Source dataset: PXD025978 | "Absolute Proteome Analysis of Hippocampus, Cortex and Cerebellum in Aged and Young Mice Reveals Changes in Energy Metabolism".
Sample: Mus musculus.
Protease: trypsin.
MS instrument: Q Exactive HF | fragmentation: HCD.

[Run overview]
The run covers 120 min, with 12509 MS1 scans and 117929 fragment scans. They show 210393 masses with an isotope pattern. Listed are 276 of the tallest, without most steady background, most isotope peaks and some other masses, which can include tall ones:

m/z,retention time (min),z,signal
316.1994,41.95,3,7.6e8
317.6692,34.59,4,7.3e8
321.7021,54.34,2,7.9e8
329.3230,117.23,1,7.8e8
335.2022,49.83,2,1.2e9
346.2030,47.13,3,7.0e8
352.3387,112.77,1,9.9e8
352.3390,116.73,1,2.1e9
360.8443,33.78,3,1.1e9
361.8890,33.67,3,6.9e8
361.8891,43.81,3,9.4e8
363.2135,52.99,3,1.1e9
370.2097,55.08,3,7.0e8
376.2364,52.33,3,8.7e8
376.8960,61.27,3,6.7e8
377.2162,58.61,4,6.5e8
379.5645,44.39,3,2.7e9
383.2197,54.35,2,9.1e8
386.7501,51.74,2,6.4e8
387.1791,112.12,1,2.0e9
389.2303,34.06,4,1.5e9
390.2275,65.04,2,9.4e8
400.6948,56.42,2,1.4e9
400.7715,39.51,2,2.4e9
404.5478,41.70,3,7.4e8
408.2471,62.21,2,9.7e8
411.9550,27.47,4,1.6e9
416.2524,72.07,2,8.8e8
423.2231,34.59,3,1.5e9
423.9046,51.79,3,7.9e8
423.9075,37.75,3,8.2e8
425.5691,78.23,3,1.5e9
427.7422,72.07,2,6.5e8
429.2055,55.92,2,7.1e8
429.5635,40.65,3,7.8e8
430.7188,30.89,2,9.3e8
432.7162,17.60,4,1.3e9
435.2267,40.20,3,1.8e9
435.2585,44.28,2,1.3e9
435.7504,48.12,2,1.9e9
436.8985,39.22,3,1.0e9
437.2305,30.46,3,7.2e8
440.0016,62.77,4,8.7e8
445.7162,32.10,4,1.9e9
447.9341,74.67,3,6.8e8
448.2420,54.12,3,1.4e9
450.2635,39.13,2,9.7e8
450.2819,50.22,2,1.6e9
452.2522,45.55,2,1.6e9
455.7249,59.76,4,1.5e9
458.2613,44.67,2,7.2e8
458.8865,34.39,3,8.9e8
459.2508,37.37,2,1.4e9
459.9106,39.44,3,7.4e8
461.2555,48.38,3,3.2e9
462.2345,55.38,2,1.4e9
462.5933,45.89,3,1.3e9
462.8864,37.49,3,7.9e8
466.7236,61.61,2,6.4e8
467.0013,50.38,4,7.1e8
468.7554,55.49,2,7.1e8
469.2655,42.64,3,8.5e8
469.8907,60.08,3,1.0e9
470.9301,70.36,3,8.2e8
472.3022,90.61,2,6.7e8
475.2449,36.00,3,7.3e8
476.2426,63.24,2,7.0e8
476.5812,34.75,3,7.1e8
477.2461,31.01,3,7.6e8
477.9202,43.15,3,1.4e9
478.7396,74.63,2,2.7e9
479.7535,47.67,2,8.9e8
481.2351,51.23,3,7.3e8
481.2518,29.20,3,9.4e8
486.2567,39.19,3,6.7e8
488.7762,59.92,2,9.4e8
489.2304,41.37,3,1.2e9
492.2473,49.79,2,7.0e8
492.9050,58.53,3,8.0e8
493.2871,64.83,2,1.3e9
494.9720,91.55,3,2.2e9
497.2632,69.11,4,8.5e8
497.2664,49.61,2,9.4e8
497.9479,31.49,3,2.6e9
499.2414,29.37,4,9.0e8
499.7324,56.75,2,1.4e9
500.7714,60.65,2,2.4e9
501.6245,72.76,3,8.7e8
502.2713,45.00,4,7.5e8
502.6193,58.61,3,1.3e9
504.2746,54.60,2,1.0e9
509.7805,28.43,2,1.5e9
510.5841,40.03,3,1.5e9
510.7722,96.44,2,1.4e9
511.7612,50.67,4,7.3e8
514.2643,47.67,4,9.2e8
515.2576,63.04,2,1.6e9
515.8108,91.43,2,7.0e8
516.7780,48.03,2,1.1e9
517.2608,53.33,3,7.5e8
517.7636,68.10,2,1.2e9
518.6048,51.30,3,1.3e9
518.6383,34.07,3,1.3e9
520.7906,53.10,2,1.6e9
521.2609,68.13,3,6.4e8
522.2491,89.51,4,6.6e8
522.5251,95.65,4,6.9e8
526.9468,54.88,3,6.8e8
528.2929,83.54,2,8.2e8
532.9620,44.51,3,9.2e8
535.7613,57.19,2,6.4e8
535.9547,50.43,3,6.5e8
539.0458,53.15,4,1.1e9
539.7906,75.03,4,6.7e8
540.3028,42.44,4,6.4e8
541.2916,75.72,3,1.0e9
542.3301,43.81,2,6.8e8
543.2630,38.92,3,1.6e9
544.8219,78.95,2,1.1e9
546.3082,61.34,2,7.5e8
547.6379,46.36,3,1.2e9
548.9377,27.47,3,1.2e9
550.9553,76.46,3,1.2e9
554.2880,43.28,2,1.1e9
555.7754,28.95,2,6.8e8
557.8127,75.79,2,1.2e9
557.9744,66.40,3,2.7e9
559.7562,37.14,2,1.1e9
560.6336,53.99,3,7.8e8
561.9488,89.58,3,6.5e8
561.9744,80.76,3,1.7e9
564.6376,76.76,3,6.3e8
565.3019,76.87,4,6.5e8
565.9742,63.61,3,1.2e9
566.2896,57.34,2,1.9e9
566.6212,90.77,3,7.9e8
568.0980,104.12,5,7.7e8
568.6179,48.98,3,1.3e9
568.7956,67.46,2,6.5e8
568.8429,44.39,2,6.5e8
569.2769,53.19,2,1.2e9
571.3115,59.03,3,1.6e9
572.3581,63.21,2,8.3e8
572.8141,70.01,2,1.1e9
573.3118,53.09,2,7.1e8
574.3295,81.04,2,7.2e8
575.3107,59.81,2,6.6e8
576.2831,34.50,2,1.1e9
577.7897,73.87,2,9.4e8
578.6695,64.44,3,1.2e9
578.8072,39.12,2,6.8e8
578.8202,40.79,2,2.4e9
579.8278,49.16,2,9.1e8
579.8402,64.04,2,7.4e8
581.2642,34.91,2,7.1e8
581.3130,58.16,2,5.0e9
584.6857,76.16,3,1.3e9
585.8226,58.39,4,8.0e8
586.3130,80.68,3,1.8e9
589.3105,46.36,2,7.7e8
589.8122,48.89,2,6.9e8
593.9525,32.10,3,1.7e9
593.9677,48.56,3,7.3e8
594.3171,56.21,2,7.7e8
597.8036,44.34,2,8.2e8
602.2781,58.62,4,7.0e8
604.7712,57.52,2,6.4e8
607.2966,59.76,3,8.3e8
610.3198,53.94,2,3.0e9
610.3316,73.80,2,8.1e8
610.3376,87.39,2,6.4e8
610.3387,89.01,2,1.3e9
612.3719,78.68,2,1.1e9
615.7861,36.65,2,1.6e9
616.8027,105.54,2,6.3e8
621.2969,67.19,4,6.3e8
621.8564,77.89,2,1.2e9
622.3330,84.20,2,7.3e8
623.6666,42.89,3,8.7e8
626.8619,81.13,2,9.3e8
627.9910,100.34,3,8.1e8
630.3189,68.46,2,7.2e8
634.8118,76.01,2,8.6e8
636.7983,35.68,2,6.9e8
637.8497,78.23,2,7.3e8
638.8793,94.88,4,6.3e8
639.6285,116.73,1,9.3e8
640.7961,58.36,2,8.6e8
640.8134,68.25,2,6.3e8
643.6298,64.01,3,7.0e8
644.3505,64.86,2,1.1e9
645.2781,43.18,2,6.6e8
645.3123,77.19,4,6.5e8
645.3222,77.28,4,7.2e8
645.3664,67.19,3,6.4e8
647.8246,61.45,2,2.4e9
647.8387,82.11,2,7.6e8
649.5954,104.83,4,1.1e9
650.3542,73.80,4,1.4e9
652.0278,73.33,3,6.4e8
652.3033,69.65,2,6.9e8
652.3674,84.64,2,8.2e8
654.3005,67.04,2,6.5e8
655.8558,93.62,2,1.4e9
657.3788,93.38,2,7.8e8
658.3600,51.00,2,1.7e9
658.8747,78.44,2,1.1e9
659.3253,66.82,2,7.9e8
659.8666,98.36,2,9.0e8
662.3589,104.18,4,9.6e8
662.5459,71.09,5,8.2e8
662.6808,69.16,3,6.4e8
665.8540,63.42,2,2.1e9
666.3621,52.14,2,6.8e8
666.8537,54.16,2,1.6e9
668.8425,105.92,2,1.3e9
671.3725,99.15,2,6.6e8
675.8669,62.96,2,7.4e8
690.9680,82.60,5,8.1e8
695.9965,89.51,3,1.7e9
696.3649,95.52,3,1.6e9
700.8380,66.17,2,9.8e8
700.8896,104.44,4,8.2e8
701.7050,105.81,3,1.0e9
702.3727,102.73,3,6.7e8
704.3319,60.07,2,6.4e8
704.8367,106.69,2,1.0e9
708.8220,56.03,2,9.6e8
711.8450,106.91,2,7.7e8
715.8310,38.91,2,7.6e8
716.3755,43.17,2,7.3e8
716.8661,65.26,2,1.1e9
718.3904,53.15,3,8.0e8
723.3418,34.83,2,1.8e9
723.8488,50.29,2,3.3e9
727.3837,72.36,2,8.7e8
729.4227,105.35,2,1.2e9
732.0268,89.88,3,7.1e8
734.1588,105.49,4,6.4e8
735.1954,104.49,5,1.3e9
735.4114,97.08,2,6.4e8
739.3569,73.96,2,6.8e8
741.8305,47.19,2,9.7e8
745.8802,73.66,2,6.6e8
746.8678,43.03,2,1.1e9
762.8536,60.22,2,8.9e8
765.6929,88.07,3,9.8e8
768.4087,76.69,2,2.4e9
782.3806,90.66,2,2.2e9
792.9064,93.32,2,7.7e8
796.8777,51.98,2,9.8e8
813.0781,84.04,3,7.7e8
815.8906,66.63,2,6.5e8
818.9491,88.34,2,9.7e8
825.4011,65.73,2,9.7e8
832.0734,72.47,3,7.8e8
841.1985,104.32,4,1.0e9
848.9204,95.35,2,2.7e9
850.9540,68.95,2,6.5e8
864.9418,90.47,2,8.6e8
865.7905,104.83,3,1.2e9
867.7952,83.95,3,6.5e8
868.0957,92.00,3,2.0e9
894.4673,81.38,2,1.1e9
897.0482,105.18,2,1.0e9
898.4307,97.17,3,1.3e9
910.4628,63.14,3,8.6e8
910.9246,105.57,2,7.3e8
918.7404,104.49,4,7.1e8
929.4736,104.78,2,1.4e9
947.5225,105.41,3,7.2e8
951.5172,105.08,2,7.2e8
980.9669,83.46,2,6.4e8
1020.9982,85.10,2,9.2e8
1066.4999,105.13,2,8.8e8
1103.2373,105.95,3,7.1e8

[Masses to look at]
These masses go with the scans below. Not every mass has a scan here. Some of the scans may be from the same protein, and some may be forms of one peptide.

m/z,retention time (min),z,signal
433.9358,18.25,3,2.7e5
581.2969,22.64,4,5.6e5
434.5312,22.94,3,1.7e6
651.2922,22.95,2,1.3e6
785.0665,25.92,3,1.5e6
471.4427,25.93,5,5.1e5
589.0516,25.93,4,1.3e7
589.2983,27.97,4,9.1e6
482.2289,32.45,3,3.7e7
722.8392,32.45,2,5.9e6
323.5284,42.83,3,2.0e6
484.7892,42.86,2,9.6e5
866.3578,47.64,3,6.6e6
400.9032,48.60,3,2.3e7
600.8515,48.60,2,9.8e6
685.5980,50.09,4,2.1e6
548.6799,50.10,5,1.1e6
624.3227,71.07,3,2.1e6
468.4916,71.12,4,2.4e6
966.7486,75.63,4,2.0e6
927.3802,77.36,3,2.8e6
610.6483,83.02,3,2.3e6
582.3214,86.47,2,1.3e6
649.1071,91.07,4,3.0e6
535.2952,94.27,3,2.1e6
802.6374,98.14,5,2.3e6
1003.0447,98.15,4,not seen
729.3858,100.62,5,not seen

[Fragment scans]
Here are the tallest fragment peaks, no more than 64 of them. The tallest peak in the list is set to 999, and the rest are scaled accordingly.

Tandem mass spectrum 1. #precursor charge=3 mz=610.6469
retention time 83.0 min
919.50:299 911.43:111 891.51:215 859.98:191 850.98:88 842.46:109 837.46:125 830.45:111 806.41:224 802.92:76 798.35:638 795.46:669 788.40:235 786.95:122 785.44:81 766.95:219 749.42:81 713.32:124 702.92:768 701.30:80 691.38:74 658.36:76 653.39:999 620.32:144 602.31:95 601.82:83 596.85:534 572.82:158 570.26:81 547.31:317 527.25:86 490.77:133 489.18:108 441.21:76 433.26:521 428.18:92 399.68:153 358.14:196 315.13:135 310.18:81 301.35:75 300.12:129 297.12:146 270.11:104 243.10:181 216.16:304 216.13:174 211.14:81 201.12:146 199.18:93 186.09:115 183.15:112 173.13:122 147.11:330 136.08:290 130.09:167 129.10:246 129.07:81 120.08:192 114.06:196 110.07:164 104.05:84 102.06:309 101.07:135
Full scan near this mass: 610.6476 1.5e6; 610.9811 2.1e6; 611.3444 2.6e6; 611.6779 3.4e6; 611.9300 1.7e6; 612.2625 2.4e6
Top candidate: ARYQTVSILPMEMYK (99%)
From: Disabled homolog 2-interacting protein (Dab2ip, Q3UHC7)
Labelled peaks: 101.07 Q immonium; 102.06 E immonium; 104.05 M immonium; 129.10 y1-H2O; 130.09 y1-NH3; 136.08 Y immonium; 147.11 y1; 310.18 y2; 358.14 int PME; 399.68 y6++; 441.21 y3; 489.18 int PMEM; 570.26 y4; 602.31 b5-H2O; 620.32 b5; 701.30 y5; 788.40 b7-H2O; 798.35 y6; 806.41 b7; 891.51 a8; 911.43 y7; 919.50 b8

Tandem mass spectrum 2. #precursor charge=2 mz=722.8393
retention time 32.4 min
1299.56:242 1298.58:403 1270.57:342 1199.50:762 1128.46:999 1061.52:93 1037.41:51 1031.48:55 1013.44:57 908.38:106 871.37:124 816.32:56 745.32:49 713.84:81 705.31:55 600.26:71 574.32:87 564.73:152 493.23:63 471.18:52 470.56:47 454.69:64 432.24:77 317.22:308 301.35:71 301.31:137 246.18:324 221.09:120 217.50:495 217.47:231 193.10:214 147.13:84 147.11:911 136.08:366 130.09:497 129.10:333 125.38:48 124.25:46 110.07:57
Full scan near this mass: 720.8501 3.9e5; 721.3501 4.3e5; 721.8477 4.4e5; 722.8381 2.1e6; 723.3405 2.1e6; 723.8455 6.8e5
Top candidate: GYYSERDAADAVK (99%)
From: a variant or close relative of Calcium/calmodulin-dependent protein kinase type IV (Camk4, P08414)
Labelled peaks: 129.10 y1-H2O; 130.09 y1-NH3; 136.08 Y immonium; 147.11 y1; 193.10 a2; 221.09 b2; 246.18 y2; 317.22 y3; 432.24 y4; 471.18 b4; 564.73 b10++; 574.32 y6; 600.26 b11++; 713.84 prec-H2O++; 871.37 b7; 1013.44 b9; 1061.52 y10; 1128.46 b10; 1199.50 b11; 1270.57 a12; 1298.58 b12

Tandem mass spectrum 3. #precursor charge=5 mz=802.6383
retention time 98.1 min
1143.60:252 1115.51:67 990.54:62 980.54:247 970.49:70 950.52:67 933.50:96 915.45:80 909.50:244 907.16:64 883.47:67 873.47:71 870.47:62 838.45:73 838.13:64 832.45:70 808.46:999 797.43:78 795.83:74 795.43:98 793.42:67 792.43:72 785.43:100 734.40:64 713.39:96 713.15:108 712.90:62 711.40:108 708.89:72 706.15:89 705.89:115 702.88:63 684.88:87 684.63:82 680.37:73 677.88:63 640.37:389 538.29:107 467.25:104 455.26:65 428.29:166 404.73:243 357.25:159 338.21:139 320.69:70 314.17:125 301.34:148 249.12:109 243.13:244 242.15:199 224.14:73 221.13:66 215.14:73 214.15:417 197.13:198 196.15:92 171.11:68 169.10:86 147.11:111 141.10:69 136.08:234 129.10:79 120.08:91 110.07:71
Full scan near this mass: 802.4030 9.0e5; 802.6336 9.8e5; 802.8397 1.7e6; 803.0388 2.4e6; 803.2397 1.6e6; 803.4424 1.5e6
Top candidate: QILEAVAYLHENGIVHRDLKPENLLYATPAPDAPLK (90%)
From: Calcium/calmodulin-dependent protein kinase type IV (Camk4, P08414)
Labelled peaks: 110.07 H immonium; 129.10 y1-H2O; 136.08 Y immonium; 141.10 int PA-CO; 147.11 y1; 169.10 int PA; 171.11 int AV; 214.15 a2; 215.14 int LE-CO; 224.14 b2-H2O; 242.15 b2; 243.13 int LE; 314.17 int LEA; 320.69 y6++; 338.21 b3-NH3; 357.25 y3; 404.73 y8++; 428.29 y4; 455.26 y9++; 467.25 b4-NH3; 538.29 b5-NH3; 640.37 y6; 711.40 y7; 808.46 y8; 870.47 b8-H2O; 909.50 y9; 980.54 y10; 1143.60 y11

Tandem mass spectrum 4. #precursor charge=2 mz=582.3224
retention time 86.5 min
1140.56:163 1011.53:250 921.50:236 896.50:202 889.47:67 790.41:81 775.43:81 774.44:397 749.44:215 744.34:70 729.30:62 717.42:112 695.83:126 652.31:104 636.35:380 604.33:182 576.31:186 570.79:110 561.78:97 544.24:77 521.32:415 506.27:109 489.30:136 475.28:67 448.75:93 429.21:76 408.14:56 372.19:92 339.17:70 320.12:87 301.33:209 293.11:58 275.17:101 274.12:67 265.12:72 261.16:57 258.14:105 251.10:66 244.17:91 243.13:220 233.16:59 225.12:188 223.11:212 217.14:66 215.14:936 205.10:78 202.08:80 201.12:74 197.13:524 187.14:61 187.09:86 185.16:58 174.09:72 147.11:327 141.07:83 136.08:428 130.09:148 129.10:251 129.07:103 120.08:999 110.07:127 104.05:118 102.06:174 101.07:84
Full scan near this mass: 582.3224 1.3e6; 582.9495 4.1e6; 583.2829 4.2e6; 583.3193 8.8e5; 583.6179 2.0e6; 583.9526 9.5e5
Top candidate: ELFGLDTLQK (90%)
From: Protein unc-80 homolog (Unc80, Q8BLN6)
Labelled peaks: 101.07 Q immonium; 102.06 a1; 120.08 F immonium; 129.10 y1-H2O; 130.09 y1-NH3; 147.11 y1; 205.10 int FG; 215.14 a2; 225.12 b2-H2O; 233.16 int LF-CO; 243.13 b2; 258.14 y2-NH3; 261.16 int LF; 275.17 y2; 372.19 b3-H2O; 429.21 b4-H2O; 489.30 y4; 604.33 y5; 717.42 y6; 774.44 y7; 889.47 b8; 921.50 y8
Another precursor seems to contribute: ELNSYEDFLDARFK, charge 3, m/z 582.95; its peaks: 521.32 y4; 636.35 y5; 896.50 y7; 1011.53 y8

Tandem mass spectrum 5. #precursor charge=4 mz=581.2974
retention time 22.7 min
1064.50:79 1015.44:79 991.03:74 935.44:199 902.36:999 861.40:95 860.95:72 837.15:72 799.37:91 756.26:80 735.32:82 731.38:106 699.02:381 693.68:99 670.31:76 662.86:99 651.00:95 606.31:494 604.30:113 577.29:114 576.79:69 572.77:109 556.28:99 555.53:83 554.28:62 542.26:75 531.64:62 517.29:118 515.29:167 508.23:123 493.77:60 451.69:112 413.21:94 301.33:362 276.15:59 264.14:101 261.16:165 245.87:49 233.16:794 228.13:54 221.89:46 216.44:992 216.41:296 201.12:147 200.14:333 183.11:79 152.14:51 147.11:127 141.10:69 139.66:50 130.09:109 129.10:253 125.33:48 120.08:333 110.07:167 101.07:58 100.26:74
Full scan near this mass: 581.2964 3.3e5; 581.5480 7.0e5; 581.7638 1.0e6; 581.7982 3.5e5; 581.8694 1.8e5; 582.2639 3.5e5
Top candidate: not identified

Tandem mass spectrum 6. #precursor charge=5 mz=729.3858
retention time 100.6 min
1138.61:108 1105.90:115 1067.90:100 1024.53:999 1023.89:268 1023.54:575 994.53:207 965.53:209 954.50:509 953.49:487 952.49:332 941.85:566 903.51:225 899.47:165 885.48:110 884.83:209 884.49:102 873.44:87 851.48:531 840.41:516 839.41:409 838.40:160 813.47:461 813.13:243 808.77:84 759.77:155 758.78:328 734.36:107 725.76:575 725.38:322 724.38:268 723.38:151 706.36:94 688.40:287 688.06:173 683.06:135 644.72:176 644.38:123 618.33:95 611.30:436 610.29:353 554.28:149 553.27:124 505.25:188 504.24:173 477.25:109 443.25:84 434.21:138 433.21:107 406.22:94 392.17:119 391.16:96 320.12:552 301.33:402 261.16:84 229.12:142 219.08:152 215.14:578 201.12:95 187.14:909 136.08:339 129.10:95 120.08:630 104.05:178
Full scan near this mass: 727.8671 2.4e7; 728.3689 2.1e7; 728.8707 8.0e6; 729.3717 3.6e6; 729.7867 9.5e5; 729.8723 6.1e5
Top candidate: none found
Some peaks fit a peptide that may have been co-isolated: GDFIALDLGGSSFR, charge 2, m/z 727.87; its peaks: 320.12 b3; 433.21 b4; 504.24 b5; 553.27 y5; 610.29 y6; 723.38 y7

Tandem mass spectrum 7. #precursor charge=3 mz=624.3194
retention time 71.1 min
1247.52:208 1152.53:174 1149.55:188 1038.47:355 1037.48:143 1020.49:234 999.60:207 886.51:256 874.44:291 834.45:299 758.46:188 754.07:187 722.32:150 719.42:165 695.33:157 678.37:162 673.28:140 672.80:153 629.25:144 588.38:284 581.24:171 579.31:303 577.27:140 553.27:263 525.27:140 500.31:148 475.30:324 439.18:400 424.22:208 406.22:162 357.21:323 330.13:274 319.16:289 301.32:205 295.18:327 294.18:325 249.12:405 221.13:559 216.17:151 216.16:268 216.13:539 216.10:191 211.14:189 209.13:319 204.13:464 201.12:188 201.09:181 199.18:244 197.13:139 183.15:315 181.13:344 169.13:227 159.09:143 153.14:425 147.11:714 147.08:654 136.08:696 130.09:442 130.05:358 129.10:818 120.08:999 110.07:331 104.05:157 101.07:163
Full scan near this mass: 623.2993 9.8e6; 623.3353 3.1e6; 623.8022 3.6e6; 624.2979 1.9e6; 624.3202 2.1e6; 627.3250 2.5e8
Top candidate: ASISRDPFYDMLATRK (90%)
From: Cytohesin-3 (Cyth3, O08967)
Labelled peaks: 104.05 M immonium; 120.08 F immonium; 129.10 y1-H2O; 130.09 y1-NH3; 136.08 Y immonium; 147.11 y1; 475.30 y4; 588.38 y5; 719.42 y6; 834.45 y7; 874.44 b8; 1020.49 b9-NH3; 1152.53 b10

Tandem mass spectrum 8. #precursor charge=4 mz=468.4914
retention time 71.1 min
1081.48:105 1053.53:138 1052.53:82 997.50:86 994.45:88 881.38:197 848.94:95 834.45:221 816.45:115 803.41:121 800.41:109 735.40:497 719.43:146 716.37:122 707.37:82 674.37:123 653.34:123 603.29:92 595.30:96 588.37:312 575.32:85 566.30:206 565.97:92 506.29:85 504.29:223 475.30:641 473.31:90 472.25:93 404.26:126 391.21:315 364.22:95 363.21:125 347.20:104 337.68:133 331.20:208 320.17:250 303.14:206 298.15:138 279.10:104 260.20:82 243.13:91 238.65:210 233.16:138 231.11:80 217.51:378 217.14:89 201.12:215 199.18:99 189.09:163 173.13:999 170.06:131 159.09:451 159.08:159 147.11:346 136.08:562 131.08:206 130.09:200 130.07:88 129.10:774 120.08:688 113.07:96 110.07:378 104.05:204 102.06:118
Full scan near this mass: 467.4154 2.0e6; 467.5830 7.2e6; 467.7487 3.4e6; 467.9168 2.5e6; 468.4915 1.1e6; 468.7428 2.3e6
The same neutral mass as scan 7, at another charge and at about the same time. Recurring here: scan 7's y1, y4, y6 and y7.
Top candidate: ASISRDPFYDMLATRK (99%)
From: Cytohesin-3 (Cyth3, O08967)
Labelled peaks: 104.05 M immonium; 120.08 F immonium; 129.10 y1-H2O; 130.09 y1-NH3; 131.08 a2; 136.08 Y immonium; 147.11 y1; 159.08 b2; 404.26 y3; 472.25 int ISRD; 475.30 y4; 719.43 y6; 800.41 y13++; 834.45 y7

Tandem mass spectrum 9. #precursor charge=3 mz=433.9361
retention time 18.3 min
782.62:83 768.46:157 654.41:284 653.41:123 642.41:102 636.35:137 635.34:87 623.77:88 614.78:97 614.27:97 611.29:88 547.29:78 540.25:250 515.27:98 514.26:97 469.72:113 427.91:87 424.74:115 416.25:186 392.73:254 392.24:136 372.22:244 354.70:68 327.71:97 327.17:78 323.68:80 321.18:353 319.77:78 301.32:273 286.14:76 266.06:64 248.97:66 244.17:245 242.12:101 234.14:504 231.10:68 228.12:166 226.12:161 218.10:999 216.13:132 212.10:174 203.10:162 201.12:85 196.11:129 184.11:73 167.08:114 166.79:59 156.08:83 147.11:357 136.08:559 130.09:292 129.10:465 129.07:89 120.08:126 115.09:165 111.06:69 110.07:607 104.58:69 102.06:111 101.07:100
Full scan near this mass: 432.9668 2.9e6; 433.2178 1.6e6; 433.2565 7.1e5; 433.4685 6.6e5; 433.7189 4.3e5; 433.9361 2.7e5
Top candidate: none found

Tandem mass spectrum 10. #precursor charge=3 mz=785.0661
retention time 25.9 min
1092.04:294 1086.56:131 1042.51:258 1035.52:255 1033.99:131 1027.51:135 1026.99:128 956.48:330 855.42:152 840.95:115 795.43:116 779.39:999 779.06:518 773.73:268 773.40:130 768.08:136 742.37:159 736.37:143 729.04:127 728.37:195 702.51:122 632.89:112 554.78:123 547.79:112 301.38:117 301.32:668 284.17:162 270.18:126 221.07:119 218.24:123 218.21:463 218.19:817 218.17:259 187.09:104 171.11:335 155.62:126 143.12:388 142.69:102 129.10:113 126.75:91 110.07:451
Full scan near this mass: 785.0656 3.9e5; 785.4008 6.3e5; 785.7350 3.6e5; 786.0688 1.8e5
Top candidate: AVVASSRLGSASSSHTSIQENHK (60%) or other (40%)
From: Calcium/calmodulin-dependent protein kinase type IV (Camk4, P08414), if the peptide is right
Labelled peaks: 110.07 H immonium; 129.10 y1-H2O; 143.12 a2; 171.11 b2; 270.18 b3; 284.17 y2; 728.37 y21+++; 779.06 prec-H2O+++; 779.39 prec-NH3+++; 840.95 b18-H2O++; 855.42 y7; 956.48 y8; 1026.99 b21-NH3++; 1033.99 y20-NH3++; 1035.52 b21++; 1042.51 y20++; 1092.04 y21++

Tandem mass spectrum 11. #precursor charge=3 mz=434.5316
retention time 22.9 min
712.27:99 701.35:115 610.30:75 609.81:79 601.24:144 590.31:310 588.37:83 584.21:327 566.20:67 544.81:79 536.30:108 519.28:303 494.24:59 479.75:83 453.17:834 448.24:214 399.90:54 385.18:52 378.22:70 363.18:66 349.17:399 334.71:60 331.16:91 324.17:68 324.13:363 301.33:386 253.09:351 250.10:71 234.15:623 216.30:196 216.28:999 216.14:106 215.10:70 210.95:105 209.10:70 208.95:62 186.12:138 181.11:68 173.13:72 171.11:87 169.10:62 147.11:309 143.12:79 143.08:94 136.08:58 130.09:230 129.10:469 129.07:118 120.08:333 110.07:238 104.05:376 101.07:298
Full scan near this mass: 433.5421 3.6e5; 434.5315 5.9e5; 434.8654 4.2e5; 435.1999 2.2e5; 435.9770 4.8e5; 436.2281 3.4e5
Top candidate: DHAEMQAAVDSK (99%)
From: Disabled homolog 2-interacting protein (Dab2ip, Q3UHC7)
Labelled peaks: 101.07 Q immonium; 104.05 M immonium; 110.07 H immonium; 129.10 y1-H2O; 130.09 y1-NH3; 143.08 int AA; 143.12 int AV-CO; 147.11 y1; 171.11 int AV; 181.11 int HA-CO; 209.10 int HA; 215.10 int VD; 216.14 y2-H2O; 234.15 y2; 253.09 b2; 324.13 b3; 331.16 y3-H2O; 349.17 y3; 448.24 y4; 453.17 b4; 519.28 y5; 566.20 b5-H2O; 584.21 b5; 590.31 y6; 701.35 y7-NH3; 712.27 b6

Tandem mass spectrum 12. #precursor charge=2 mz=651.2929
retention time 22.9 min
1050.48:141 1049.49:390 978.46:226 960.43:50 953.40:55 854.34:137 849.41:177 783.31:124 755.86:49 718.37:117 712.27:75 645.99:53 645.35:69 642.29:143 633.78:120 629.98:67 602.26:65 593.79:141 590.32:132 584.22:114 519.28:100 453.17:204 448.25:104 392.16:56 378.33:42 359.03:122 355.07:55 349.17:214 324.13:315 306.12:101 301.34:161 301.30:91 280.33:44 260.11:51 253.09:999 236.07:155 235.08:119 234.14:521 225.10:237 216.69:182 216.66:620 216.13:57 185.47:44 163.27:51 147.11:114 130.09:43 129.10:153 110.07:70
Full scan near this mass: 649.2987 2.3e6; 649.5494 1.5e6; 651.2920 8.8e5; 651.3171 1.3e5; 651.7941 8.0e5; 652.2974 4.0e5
The same neutral mass as scan 11, at another charge and at about the same time. Recurring here: that scan's b5, b6, y1, y2, y3, y4, y5 and y6.
Top candidate: DHAEMQAAVDSK (99%)
From: Disabled homolog 2-interacting protein (Dab2ip, Q3UHC7)
Labelled peaks: 110.07 H immonium; 129.10 y1-H2O; 130.09 y1-NH3; 147.11 y1; 216.13 y2-H2O; 225.10 a2; 234.14 y2; 235.08 b2-H2O; 253.09 b2; 260.11 int MQ; 306.12 b3-H2O; 324.13 b3; 349.17 y3; 392.16 b7++; 448.25 y4; 453.17 b4; 519.28 y5; 584.22 b5; 590.32 y6; 593.79 y11++; 642.29 prec-H2O++; 712.27 b6; 718.37 y7; 783.31 b7; 849.41 y8; 854.34 b8; 953.40 b9; 960.43 y9-H2O; 978.46 y9; 1049.49 y10

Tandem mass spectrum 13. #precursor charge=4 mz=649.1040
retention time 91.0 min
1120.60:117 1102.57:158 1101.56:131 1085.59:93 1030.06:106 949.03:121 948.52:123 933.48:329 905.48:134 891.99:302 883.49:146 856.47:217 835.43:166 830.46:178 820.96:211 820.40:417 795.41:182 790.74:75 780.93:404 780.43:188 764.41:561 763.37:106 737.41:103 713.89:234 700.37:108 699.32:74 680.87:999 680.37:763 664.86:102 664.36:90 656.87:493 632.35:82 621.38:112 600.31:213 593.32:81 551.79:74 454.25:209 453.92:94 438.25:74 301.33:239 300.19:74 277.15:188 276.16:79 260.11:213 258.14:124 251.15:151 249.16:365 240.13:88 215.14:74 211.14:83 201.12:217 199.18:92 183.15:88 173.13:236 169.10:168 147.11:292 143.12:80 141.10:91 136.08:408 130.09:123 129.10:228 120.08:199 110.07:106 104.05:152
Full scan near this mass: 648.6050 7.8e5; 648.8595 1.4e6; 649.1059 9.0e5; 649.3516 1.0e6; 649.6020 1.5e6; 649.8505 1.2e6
Top candidate: ERNSYLGLVSLPAASVAGRQFVEK with an M+2 precursor (80%) or ERNSYLGLVSLPAASVAGRQ[+0.9840]FVEK with an M+1 precursor (10%)
The extra dalton could be deamidation or an isotope peak.
From: Disabled homolog 2-interacting protein (Dab2ip, Q3UHC7)
Labelled peaks (top candidate): 120.08 F immonium; 129.10 y1-H2O; 130.09 y1-NH3; 136.08 Y immonium; 147.11 y1; 240.13 int PAA; 258.14 y2-H2O; 276.16 y2; 300.19 int LVS; 453.92 y13+++; 454.25 y13+++ 13C; 680.37 y13++; 680.87 y13++ 13C; 763.37 b6; 780.43 y15++; 780.93 y15++ 13C; 820.40 b7; 820.96 y16-H2O++; 905.48 a8; 933.48 b8; 1101.56 b10-H2O; 1102.57 b10-H2O 13C

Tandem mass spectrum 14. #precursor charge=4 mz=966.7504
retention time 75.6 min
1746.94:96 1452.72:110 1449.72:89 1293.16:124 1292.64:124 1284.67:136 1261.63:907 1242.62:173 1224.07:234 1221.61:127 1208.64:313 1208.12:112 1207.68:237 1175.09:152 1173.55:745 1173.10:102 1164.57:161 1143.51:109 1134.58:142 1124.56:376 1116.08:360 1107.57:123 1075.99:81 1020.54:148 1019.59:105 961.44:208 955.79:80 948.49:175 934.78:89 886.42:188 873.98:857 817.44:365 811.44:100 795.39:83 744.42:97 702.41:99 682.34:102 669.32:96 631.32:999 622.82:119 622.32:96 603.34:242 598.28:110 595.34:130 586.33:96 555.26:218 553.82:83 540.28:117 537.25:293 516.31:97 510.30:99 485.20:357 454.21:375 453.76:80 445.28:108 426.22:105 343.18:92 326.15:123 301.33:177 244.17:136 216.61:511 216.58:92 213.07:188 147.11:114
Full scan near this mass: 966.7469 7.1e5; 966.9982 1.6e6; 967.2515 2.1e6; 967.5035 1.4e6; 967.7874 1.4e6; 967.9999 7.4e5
Top candidate: ILRDVHTALSTPGSGQLPGTNDLASTPGSGSSSVSAGLQK (90%)
From: Disabled homolog 2-interacting protein (Dab2ip, Q3UHC7)
Labelled peaks: 147.11 y1; 445.28 y4; 453.76 b8++; 485.20 int PGTND; 510.30 b9++; 516.31 y5; 540.28 int PGSGQL; 553.82 b10++; 595.34 b11-H2O++; 598.28 int PGTNDL; 603.34 y6; 622.32 y14-H2O++; 622.82 y14-H2O++ 13C; 631.32 y14++; 702.41 y7; 817.44 b16++; 873.98 b17++; 1020.54 y11; 1107.57 y12; 1116.08 b22++; 1207.68 b11; 1208.12 b24++; 1261.63 y14; 1293.16 b26-H2O++; 1449.72 y16; 1746.94 b17

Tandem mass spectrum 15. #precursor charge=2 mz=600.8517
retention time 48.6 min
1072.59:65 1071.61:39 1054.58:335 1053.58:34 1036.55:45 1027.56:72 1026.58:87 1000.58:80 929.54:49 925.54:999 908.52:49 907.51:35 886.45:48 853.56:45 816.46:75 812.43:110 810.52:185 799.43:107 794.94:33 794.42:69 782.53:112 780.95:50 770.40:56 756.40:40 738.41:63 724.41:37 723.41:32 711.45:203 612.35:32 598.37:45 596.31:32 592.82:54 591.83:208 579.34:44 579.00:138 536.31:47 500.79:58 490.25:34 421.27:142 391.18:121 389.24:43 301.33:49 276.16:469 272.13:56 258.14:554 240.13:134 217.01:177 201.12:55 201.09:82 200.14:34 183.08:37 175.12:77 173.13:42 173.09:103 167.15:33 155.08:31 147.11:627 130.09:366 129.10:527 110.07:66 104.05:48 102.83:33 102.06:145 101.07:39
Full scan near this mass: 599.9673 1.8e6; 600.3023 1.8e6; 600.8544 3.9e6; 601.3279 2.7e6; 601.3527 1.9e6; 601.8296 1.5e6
Top candidate: LGIRSALVDEK (99%)
From: Glutaredoxin-related protein 5, mitochondrial (Glrx5, Q80Y14)
Labelled peaks: 102.06 E immonium; 129.10 y1-H2O; 130.09 y1-NH3; 147.11 y1; 258.14 y2-H2O; 276.16 y2; 391.18 y3; 490.25 y4; 598.37 b6; 711.45 b7; 782.53 a8; 810.52 b8; 908.52 b9-NH3; 925.54 b9; 1054.58 b10

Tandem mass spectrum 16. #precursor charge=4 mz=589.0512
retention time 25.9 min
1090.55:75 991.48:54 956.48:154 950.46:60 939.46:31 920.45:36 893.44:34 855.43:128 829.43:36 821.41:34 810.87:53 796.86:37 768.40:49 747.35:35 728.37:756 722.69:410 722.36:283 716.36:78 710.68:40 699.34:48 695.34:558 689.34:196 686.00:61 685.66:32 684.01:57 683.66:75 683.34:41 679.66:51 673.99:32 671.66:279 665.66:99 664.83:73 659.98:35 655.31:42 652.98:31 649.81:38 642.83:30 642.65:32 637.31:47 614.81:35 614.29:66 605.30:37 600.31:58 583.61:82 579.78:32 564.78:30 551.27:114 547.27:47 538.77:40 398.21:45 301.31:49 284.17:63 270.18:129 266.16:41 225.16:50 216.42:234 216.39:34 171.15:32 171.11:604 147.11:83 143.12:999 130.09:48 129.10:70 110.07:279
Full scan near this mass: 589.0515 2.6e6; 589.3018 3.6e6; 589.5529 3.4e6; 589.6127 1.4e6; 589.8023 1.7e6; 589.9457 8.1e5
Top candidate: AVVASSRLGSASSSHTSIQENHK (99%)
From: Calcium/calmodulin-dependent protein kinase type IV (Camk4, P08414)
Labelled peaks: 110.07 H immonium; 129.10 y1-H2O; 130.09 y1-NH3; 143.12 a2; 147.11 y1; 171.11 b2; 266.16 y2-H2O; 270.18 b3; 284.17 y2; 398.21 y3; 547.27 y9++; 637.31 y5-H2O; 642.65 y18+++; 655.31 y5; 671.66 y19+++; 695.34 y20+++; 728.37 y21+++; 768.40 y6; 855.43 y7; 939.46 y8-NH3; 956.48 y8

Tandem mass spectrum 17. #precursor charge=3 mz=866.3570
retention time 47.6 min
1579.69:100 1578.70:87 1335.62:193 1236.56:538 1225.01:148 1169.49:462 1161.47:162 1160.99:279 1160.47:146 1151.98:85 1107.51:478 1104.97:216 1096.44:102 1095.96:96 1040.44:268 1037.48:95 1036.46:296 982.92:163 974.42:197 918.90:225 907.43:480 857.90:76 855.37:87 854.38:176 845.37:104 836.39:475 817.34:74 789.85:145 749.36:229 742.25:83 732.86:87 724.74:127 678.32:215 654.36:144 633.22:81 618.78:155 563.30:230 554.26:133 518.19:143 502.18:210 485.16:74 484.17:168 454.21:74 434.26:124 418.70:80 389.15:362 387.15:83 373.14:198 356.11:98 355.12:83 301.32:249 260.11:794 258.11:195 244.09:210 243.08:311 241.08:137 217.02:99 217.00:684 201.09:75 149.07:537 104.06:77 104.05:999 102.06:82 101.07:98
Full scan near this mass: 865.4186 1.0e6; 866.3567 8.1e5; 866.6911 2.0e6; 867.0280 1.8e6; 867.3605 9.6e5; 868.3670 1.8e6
Top candidate: MQEEDQEEDQVEAEASADEMRK (99%)
From: Calcium/calmodulin-dependent protein kinase type IV (Camk4, P08414)
Labelled peaks: 101.07 Q immonium; 102.06 E immonium; 104.05 M immonium; 201.09 int EA; 243.08 b2-NH3; 244.09 int DQ; 258.11 int QE; 260.11 b2; 355.12 int EDQ-H2O; 373.14 int EDQ; 387.15 int QEE; 389.15 b3; 418.70 y7++; 434.26 y3; 454.21 y8++; 502.18 int QEED; 518.19 b4; 554.26 y10++; 563.30 y4; 618.78 y11++; 633.22 b5; 678.32 y5; 749.36 y6; 789.85 y14++; 836.39 y7; 845.37 y15-H2O++; 854.38 y15++; 907.43 y8; 918.90 y16++; 974.42 y17-NH3++; 982.92 y17++; 1036.46 y9; 1040.44 y18++; 1095.96 y19-H2O++; 1096.44 y19-NH3++; 1104.97 y19++; 1107.51 y10; 1160.47 y20-H2O++; 1160.99 y20-NH3++; 1169.49 y20++; 1225.01 y21-NH3++; 1236.56 y11; 1335.62 y12; 1578.70 y14; 1579.69 y14 13C

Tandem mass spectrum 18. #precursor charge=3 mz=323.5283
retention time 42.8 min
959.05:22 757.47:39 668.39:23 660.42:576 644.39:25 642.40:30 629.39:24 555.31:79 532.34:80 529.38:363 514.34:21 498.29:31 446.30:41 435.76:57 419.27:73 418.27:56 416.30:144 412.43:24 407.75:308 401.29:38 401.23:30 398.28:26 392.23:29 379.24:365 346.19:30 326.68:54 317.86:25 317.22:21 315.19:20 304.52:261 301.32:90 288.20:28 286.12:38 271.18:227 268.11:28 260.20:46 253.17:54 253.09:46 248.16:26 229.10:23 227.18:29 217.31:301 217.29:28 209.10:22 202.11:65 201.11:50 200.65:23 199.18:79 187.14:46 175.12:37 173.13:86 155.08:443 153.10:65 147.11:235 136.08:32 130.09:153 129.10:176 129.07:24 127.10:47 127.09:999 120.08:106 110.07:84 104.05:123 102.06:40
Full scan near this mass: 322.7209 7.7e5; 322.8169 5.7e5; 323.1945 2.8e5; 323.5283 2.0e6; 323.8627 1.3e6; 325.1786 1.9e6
Top candidate: GPGPMIRIK (99%)
From: Disabled homolog 2-interacting protein (Dab2ip, Q3UHC7)
Labelled peaks: 104.05 M immonium; 127.09 a2; 129.10 y1-H2O; 130.09 y1-NH3; 147.11 y1; 155.08 b2; 201.11 int PM-CO; 229.10 int PM; 260.20 y2; 286.12 int GPM; 304.52 y8+++; 346.19 b7-H2O++; 379.24 y6++; 401.23 int MIR; 407.75 y7++; 416.30 y3; 498.29 int PMIR; 529.38 y4; 660.42 y5; 757.47 y6

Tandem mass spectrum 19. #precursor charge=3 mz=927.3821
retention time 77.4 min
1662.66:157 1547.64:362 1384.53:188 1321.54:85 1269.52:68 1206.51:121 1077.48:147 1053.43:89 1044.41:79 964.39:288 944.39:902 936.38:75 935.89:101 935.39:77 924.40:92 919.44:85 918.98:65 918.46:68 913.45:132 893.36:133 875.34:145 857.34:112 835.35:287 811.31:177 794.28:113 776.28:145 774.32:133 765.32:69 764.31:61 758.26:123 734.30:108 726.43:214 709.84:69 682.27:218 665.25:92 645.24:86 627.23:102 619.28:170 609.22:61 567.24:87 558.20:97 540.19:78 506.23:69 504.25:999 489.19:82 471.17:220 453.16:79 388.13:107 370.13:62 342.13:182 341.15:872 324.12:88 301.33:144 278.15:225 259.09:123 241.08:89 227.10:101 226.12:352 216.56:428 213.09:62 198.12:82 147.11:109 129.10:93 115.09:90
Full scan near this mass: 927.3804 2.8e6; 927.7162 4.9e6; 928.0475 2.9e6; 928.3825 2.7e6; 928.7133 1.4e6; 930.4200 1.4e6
Top candidate: EEETSSMVPQDPEDELETDDPEMK (99%)
From: Calcium/calmodulin-dependent protein kinase type IV (Camk4, P08414)
Labelled peaks: 129.10 y1-H2O; 147.11 y1; 198.12 int PQ-CO; 213.09 int DP; 226.12 int PQ; 227.10 int PE; 241.08 b2-H2O; 259.09 b2; 278.15 y2; 324.12 int DPE-H2O; 341.15 int PQD; 342.13 int DPE; 370.13 b3-H2O; 388.13 b3; 471.17 b4-H2O; 489.19 b4; 504.25 y4; 558.20 b5-H2O; 567.24 int PQDPE; 619.28 y5; 645.24 b6-H2O; 682.27 int PQDPED; 734.30 y6; 765.32 y13-H2O++; 774.32 y13++; 776.28 b7-H2O; 794.28 b7; 835.35 y7; 875.34 b8-H2O; 893.36 b8; 935.39 y16-H2O++; 935.89 y16-NH3++; 944.39 y16++; 964.39 y8; 1077.48 y9; 1206.51 y10; 1321.54 y11; 1547.64 y13; 1662.66 y14

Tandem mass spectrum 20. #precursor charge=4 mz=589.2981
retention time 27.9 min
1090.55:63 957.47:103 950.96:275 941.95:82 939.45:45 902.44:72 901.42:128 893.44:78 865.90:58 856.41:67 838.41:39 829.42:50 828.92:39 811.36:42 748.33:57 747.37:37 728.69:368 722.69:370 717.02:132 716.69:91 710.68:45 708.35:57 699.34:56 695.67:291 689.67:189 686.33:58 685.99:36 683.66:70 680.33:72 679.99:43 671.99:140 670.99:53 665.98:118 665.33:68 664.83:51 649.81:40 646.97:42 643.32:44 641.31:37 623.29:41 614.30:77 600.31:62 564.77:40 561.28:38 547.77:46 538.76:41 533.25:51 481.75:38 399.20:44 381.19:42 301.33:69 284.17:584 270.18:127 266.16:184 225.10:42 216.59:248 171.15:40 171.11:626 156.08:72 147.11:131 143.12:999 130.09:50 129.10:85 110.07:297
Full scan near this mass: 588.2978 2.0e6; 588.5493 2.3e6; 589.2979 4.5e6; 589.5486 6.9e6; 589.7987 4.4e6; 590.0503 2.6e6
Against scan 16, this peptide measures about 0.99 Da heavier. Shared peaks include scan 16's b2, b3, y1 and y2. Moved by the same mass, divided by the ion's charge: that scan's y3 to 399.20, y7 to 856.41, y8 to 957.47, y9++ to 547.77, y19+++ to 671.99.
Top candidate: AVVASSRLGSASSSHTSIQEN[+0.9840]HK (90%)
From: Calcium/calmodulin-dependent protein kinase type IV (Camk4, P08414)
Labelled peaks: 110.07 H immonium; 129.10 y1-H2O; 130.09 y1-NH3; 143.12 a2; 147.11 y1; 171.11 b2; 225.10 int SH; 266.16 y2-H2O; 270.18 b3; 284.17 y2; 381.19 y3-H2O; 399.20 y3; 538.76 y9-H2O++; 547.77 y9++; 671.99 y19+++; 695.67 y20+++; 728.69 y21+++; 838.41 y7-H2O; 856.41 y7; 939.45 y8-H2O; 957.47 y8

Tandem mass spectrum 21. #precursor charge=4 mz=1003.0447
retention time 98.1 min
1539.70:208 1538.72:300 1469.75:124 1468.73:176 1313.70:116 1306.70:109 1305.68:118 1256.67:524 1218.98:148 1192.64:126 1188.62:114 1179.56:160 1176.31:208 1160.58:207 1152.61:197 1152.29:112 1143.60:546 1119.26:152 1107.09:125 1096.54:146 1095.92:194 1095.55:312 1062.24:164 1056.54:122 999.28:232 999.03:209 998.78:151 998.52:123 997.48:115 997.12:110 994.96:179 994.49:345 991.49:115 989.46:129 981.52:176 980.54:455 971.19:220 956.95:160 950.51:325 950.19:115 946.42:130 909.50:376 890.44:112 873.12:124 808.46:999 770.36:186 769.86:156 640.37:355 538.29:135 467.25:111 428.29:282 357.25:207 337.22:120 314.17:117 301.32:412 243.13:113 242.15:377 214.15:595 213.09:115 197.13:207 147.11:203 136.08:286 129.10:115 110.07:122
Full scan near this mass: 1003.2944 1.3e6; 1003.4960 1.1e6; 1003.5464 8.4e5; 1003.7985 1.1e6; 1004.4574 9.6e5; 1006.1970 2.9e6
The same neutral mass as scan 3, at another charge and at about the same time. The peaks in common include scan 3's y1, y3, y4, y6, y8, y9, y10 and y11.
Top candidate: QILEAVAYLHENGIVHRDLKPENLLYATPAPDAPLK (90%)
From: Calcium/calmodulin-dependent protein kinase type IV (Camk4, P08414)
Labelled peaks: 110.07 H immonium; 129.10 y1-H2O; 136.08 Y immonium; 147.11 y1; 213.09 int PD; 214.15 a2; 242.15 b2; 243.13 int LE; 314.17 int LEA; 337.22 b3-H2O; 357.25 y3; 428.29 y4; 467.25 b4-NH3; 538.29 b5-NH3; 640.37 y6; 808.46 y8; 909.50 y9; 980.54 y10; 998.78 prec-NH3++++; 999.03 prec-NH3++++ 13C; 999.28 prec-NH3++++ 13C2; 1119.26 y30+++; 1143.60 y11; 1152.29 y31+++; 1218.98 y33+++; 1256.67 y12
Another precursor seems to contribute: THTLQLANTDPLYPDFSTTANNICIDK, charge 3, m/z 1002.83; its peaks: 890.44 y8; 991.49 y9; 1179.56 y11; 1305.68 b12; 1538.72 y14

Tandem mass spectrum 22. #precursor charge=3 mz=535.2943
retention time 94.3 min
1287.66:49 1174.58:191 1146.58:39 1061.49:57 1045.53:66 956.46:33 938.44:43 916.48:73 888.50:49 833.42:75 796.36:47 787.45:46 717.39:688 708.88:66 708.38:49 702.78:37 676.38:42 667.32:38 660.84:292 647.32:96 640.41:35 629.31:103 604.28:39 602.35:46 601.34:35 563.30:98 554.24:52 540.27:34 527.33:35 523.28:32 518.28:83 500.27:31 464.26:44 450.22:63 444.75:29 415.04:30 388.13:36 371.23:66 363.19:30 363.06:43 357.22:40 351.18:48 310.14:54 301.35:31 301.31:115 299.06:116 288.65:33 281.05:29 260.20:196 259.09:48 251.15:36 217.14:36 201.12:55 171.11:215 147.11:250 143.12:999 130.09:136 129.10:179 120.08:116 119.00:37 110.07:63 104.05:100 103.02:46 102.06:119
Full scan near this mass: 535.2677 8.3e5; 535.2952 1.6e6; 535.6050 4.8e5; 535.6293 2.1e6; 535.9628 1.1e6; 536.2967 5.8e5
Top candidate: GIISRLMSVEEELK (99%)
From: Disabled homolog 2-interacting protein (Dab2ip, Q3UHC7)
Labelled peaks: 102.06 E immonium; 104.05 M immonium; 129.10 y1-H2O; 130.09 y1-NH3; 143.12 a2; 147.11 y1; 171.11 b2; 201.12 int IS; 259.09 int EE; 260.20 y2; 371.23 b4; 500.27 y4-H2O; 518.28 y4; 527.33 b5; 629.31 y5-H2O; 640.41 b6; 647.32 y5; 660.84 y11++; 708.38 y12-H2O++; 708.88 y12-H2O++ 13C; 717.39 y12++; 833.42 y7

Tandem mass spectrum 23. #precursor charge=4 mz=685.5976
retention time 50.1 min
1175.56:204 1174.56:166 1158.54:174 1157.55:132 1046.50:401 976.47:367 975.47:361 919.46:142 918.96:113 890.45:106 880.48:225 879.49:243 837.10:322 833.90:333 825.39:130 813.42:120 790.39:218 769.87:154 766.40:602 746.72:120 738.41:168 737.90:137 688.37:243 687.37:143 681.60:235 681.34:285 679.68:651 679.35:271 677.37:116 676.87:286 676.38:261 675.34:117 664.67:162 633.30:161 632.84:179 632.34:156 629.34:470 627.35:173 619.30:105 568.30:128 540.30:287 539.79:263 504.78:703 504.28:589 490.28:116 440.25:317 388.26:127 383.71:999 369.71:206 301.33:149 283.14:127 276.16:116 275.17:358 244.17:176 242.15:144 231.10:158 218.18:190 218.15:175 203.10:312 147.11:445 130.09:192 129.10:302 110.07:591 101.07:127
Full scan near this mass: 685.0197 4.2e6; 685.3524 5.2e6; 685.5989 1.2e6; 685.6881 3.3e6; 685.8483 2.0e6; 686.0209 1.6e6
Top candidate: TEADGRVVEGNHVVYRISAPSPEEK (90%)
From: Cytohesin-3 (Cyth3, O08967)
Labelled peaks: 110.07 H immonium; 129.10 y1-H2O; 130.09 y1-NH3; 147.11 y1; 203.10 y3++; 231.10 b2; 276.16 y2; 633.30 b12++; 681.34 prec-NH3++++; 681.60 prec-NH3++++ 13C; 688.37 y12++; 737.90 y13++; 746.72 b21+++; 813.42 y22+++; 837.10 y23+++

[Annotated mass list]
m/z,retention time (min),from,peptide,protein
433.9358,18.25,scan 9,unassigned,-
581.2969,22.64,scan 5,unassigned,-
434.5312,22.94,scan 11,DHAEMQAAVDSK,Dab2ip
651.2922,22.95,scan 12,DHAEMQAAVDSK,Dab2ip
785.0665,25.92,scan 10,AVVASSRLGSASSSHTSIQENHK (uncertain),"Camk4, if the peptide is right"
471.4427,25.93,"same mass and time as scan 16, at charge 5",AVVASSRLGSASSSHTSIQENHK,Camk4
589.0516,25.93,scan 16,AVVASSRLGSASSSHTSIQENHK,Camk4
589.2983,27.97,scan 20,AVVASSRLGSASSSHTSIQEN[+0.9840]HK,Camk4
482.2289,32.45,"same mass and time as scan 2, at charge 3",GYYSERDAADAVK,a variant or close relative of Camk4
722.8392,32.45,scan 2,GYYSERDAADAVK,a variant or close relative of Camk4
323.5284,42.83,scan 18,GPGPMIRIK,Dab2ip
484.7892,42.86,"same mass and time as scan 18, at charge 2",GPGPMIRIK,Dab2ip
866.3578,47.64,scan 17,MQEEDQEEDQVEAEASADEMRK,Camk4
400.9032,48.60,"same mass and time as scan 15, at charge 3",LGIRSALVDEK,Glrx5
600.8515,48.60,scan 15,LGIRSALVDEK,Glrx5
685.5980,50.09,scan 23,TEADGRVVEGNHVVYRISAPSPEEK,Cyth3
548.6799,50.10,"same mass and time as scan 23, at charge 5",TEADGRVVEGNHVVYRISAPSPEEK,Cyth3
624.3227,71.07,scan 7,ASISRDPFYDMLATRK,Cyth3
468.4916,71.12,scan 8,ASISRDPFYDMLATRK,Cyth3
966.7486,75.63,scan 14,ILRDVHTALSTPGSGQLPGTNDLASTPGSGSSSVSAGLQK,Dab2ip
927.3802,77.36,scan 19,EEETSSMVPQDPEDELETDDPEMK,Camk4
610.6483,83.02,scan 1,ARYQTVSILPMEMYK,Dab2ip
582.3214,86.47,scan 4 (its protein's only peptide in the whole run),ELFGLDTLQK,Unc80 (rests on one peptide)
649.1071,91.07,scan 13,ERNSYLGLVSLPAASVAGRQFVEK with an M+2 precursor (uncertain),Dab2ip
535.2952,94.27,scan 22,GIISRLMSVEEELK,Dab2ip
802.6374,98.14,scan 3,QILEAVAYLHENGIVHRDLKPENLLYATPAPDAPLK,Camk4
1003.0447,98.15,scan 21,QILEAVAYLHENGIVHRDLKPENLLYATPAPDAPLK,Camk4
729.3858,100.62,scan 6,unassigned,-

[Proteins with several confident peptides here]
- Scans 1, 11, 12, 13, 14, 18 and 22: 6 peptides of Disabled homolog 2-interacting protein (Dab2ip, Q3UHC7). These scans cover residues 286-309, 323-346, 645-684, 1101-1114 and 1116-1127 of its 1189 residues.
- Scans 2, 3, 16, 17, 19, 20 and 21: 5 peptides of Calcium/calmodulin-dependent protein kinase type IV (Camk4, P08414) or of its close relatives. Scan 10 may belong here too.
- Scans 7, 8 and 23: 2 peptides of Cytohesin-3 (Cyth3, O08967). These scans cover residues 344-368 and 377-392 of its 399 residues.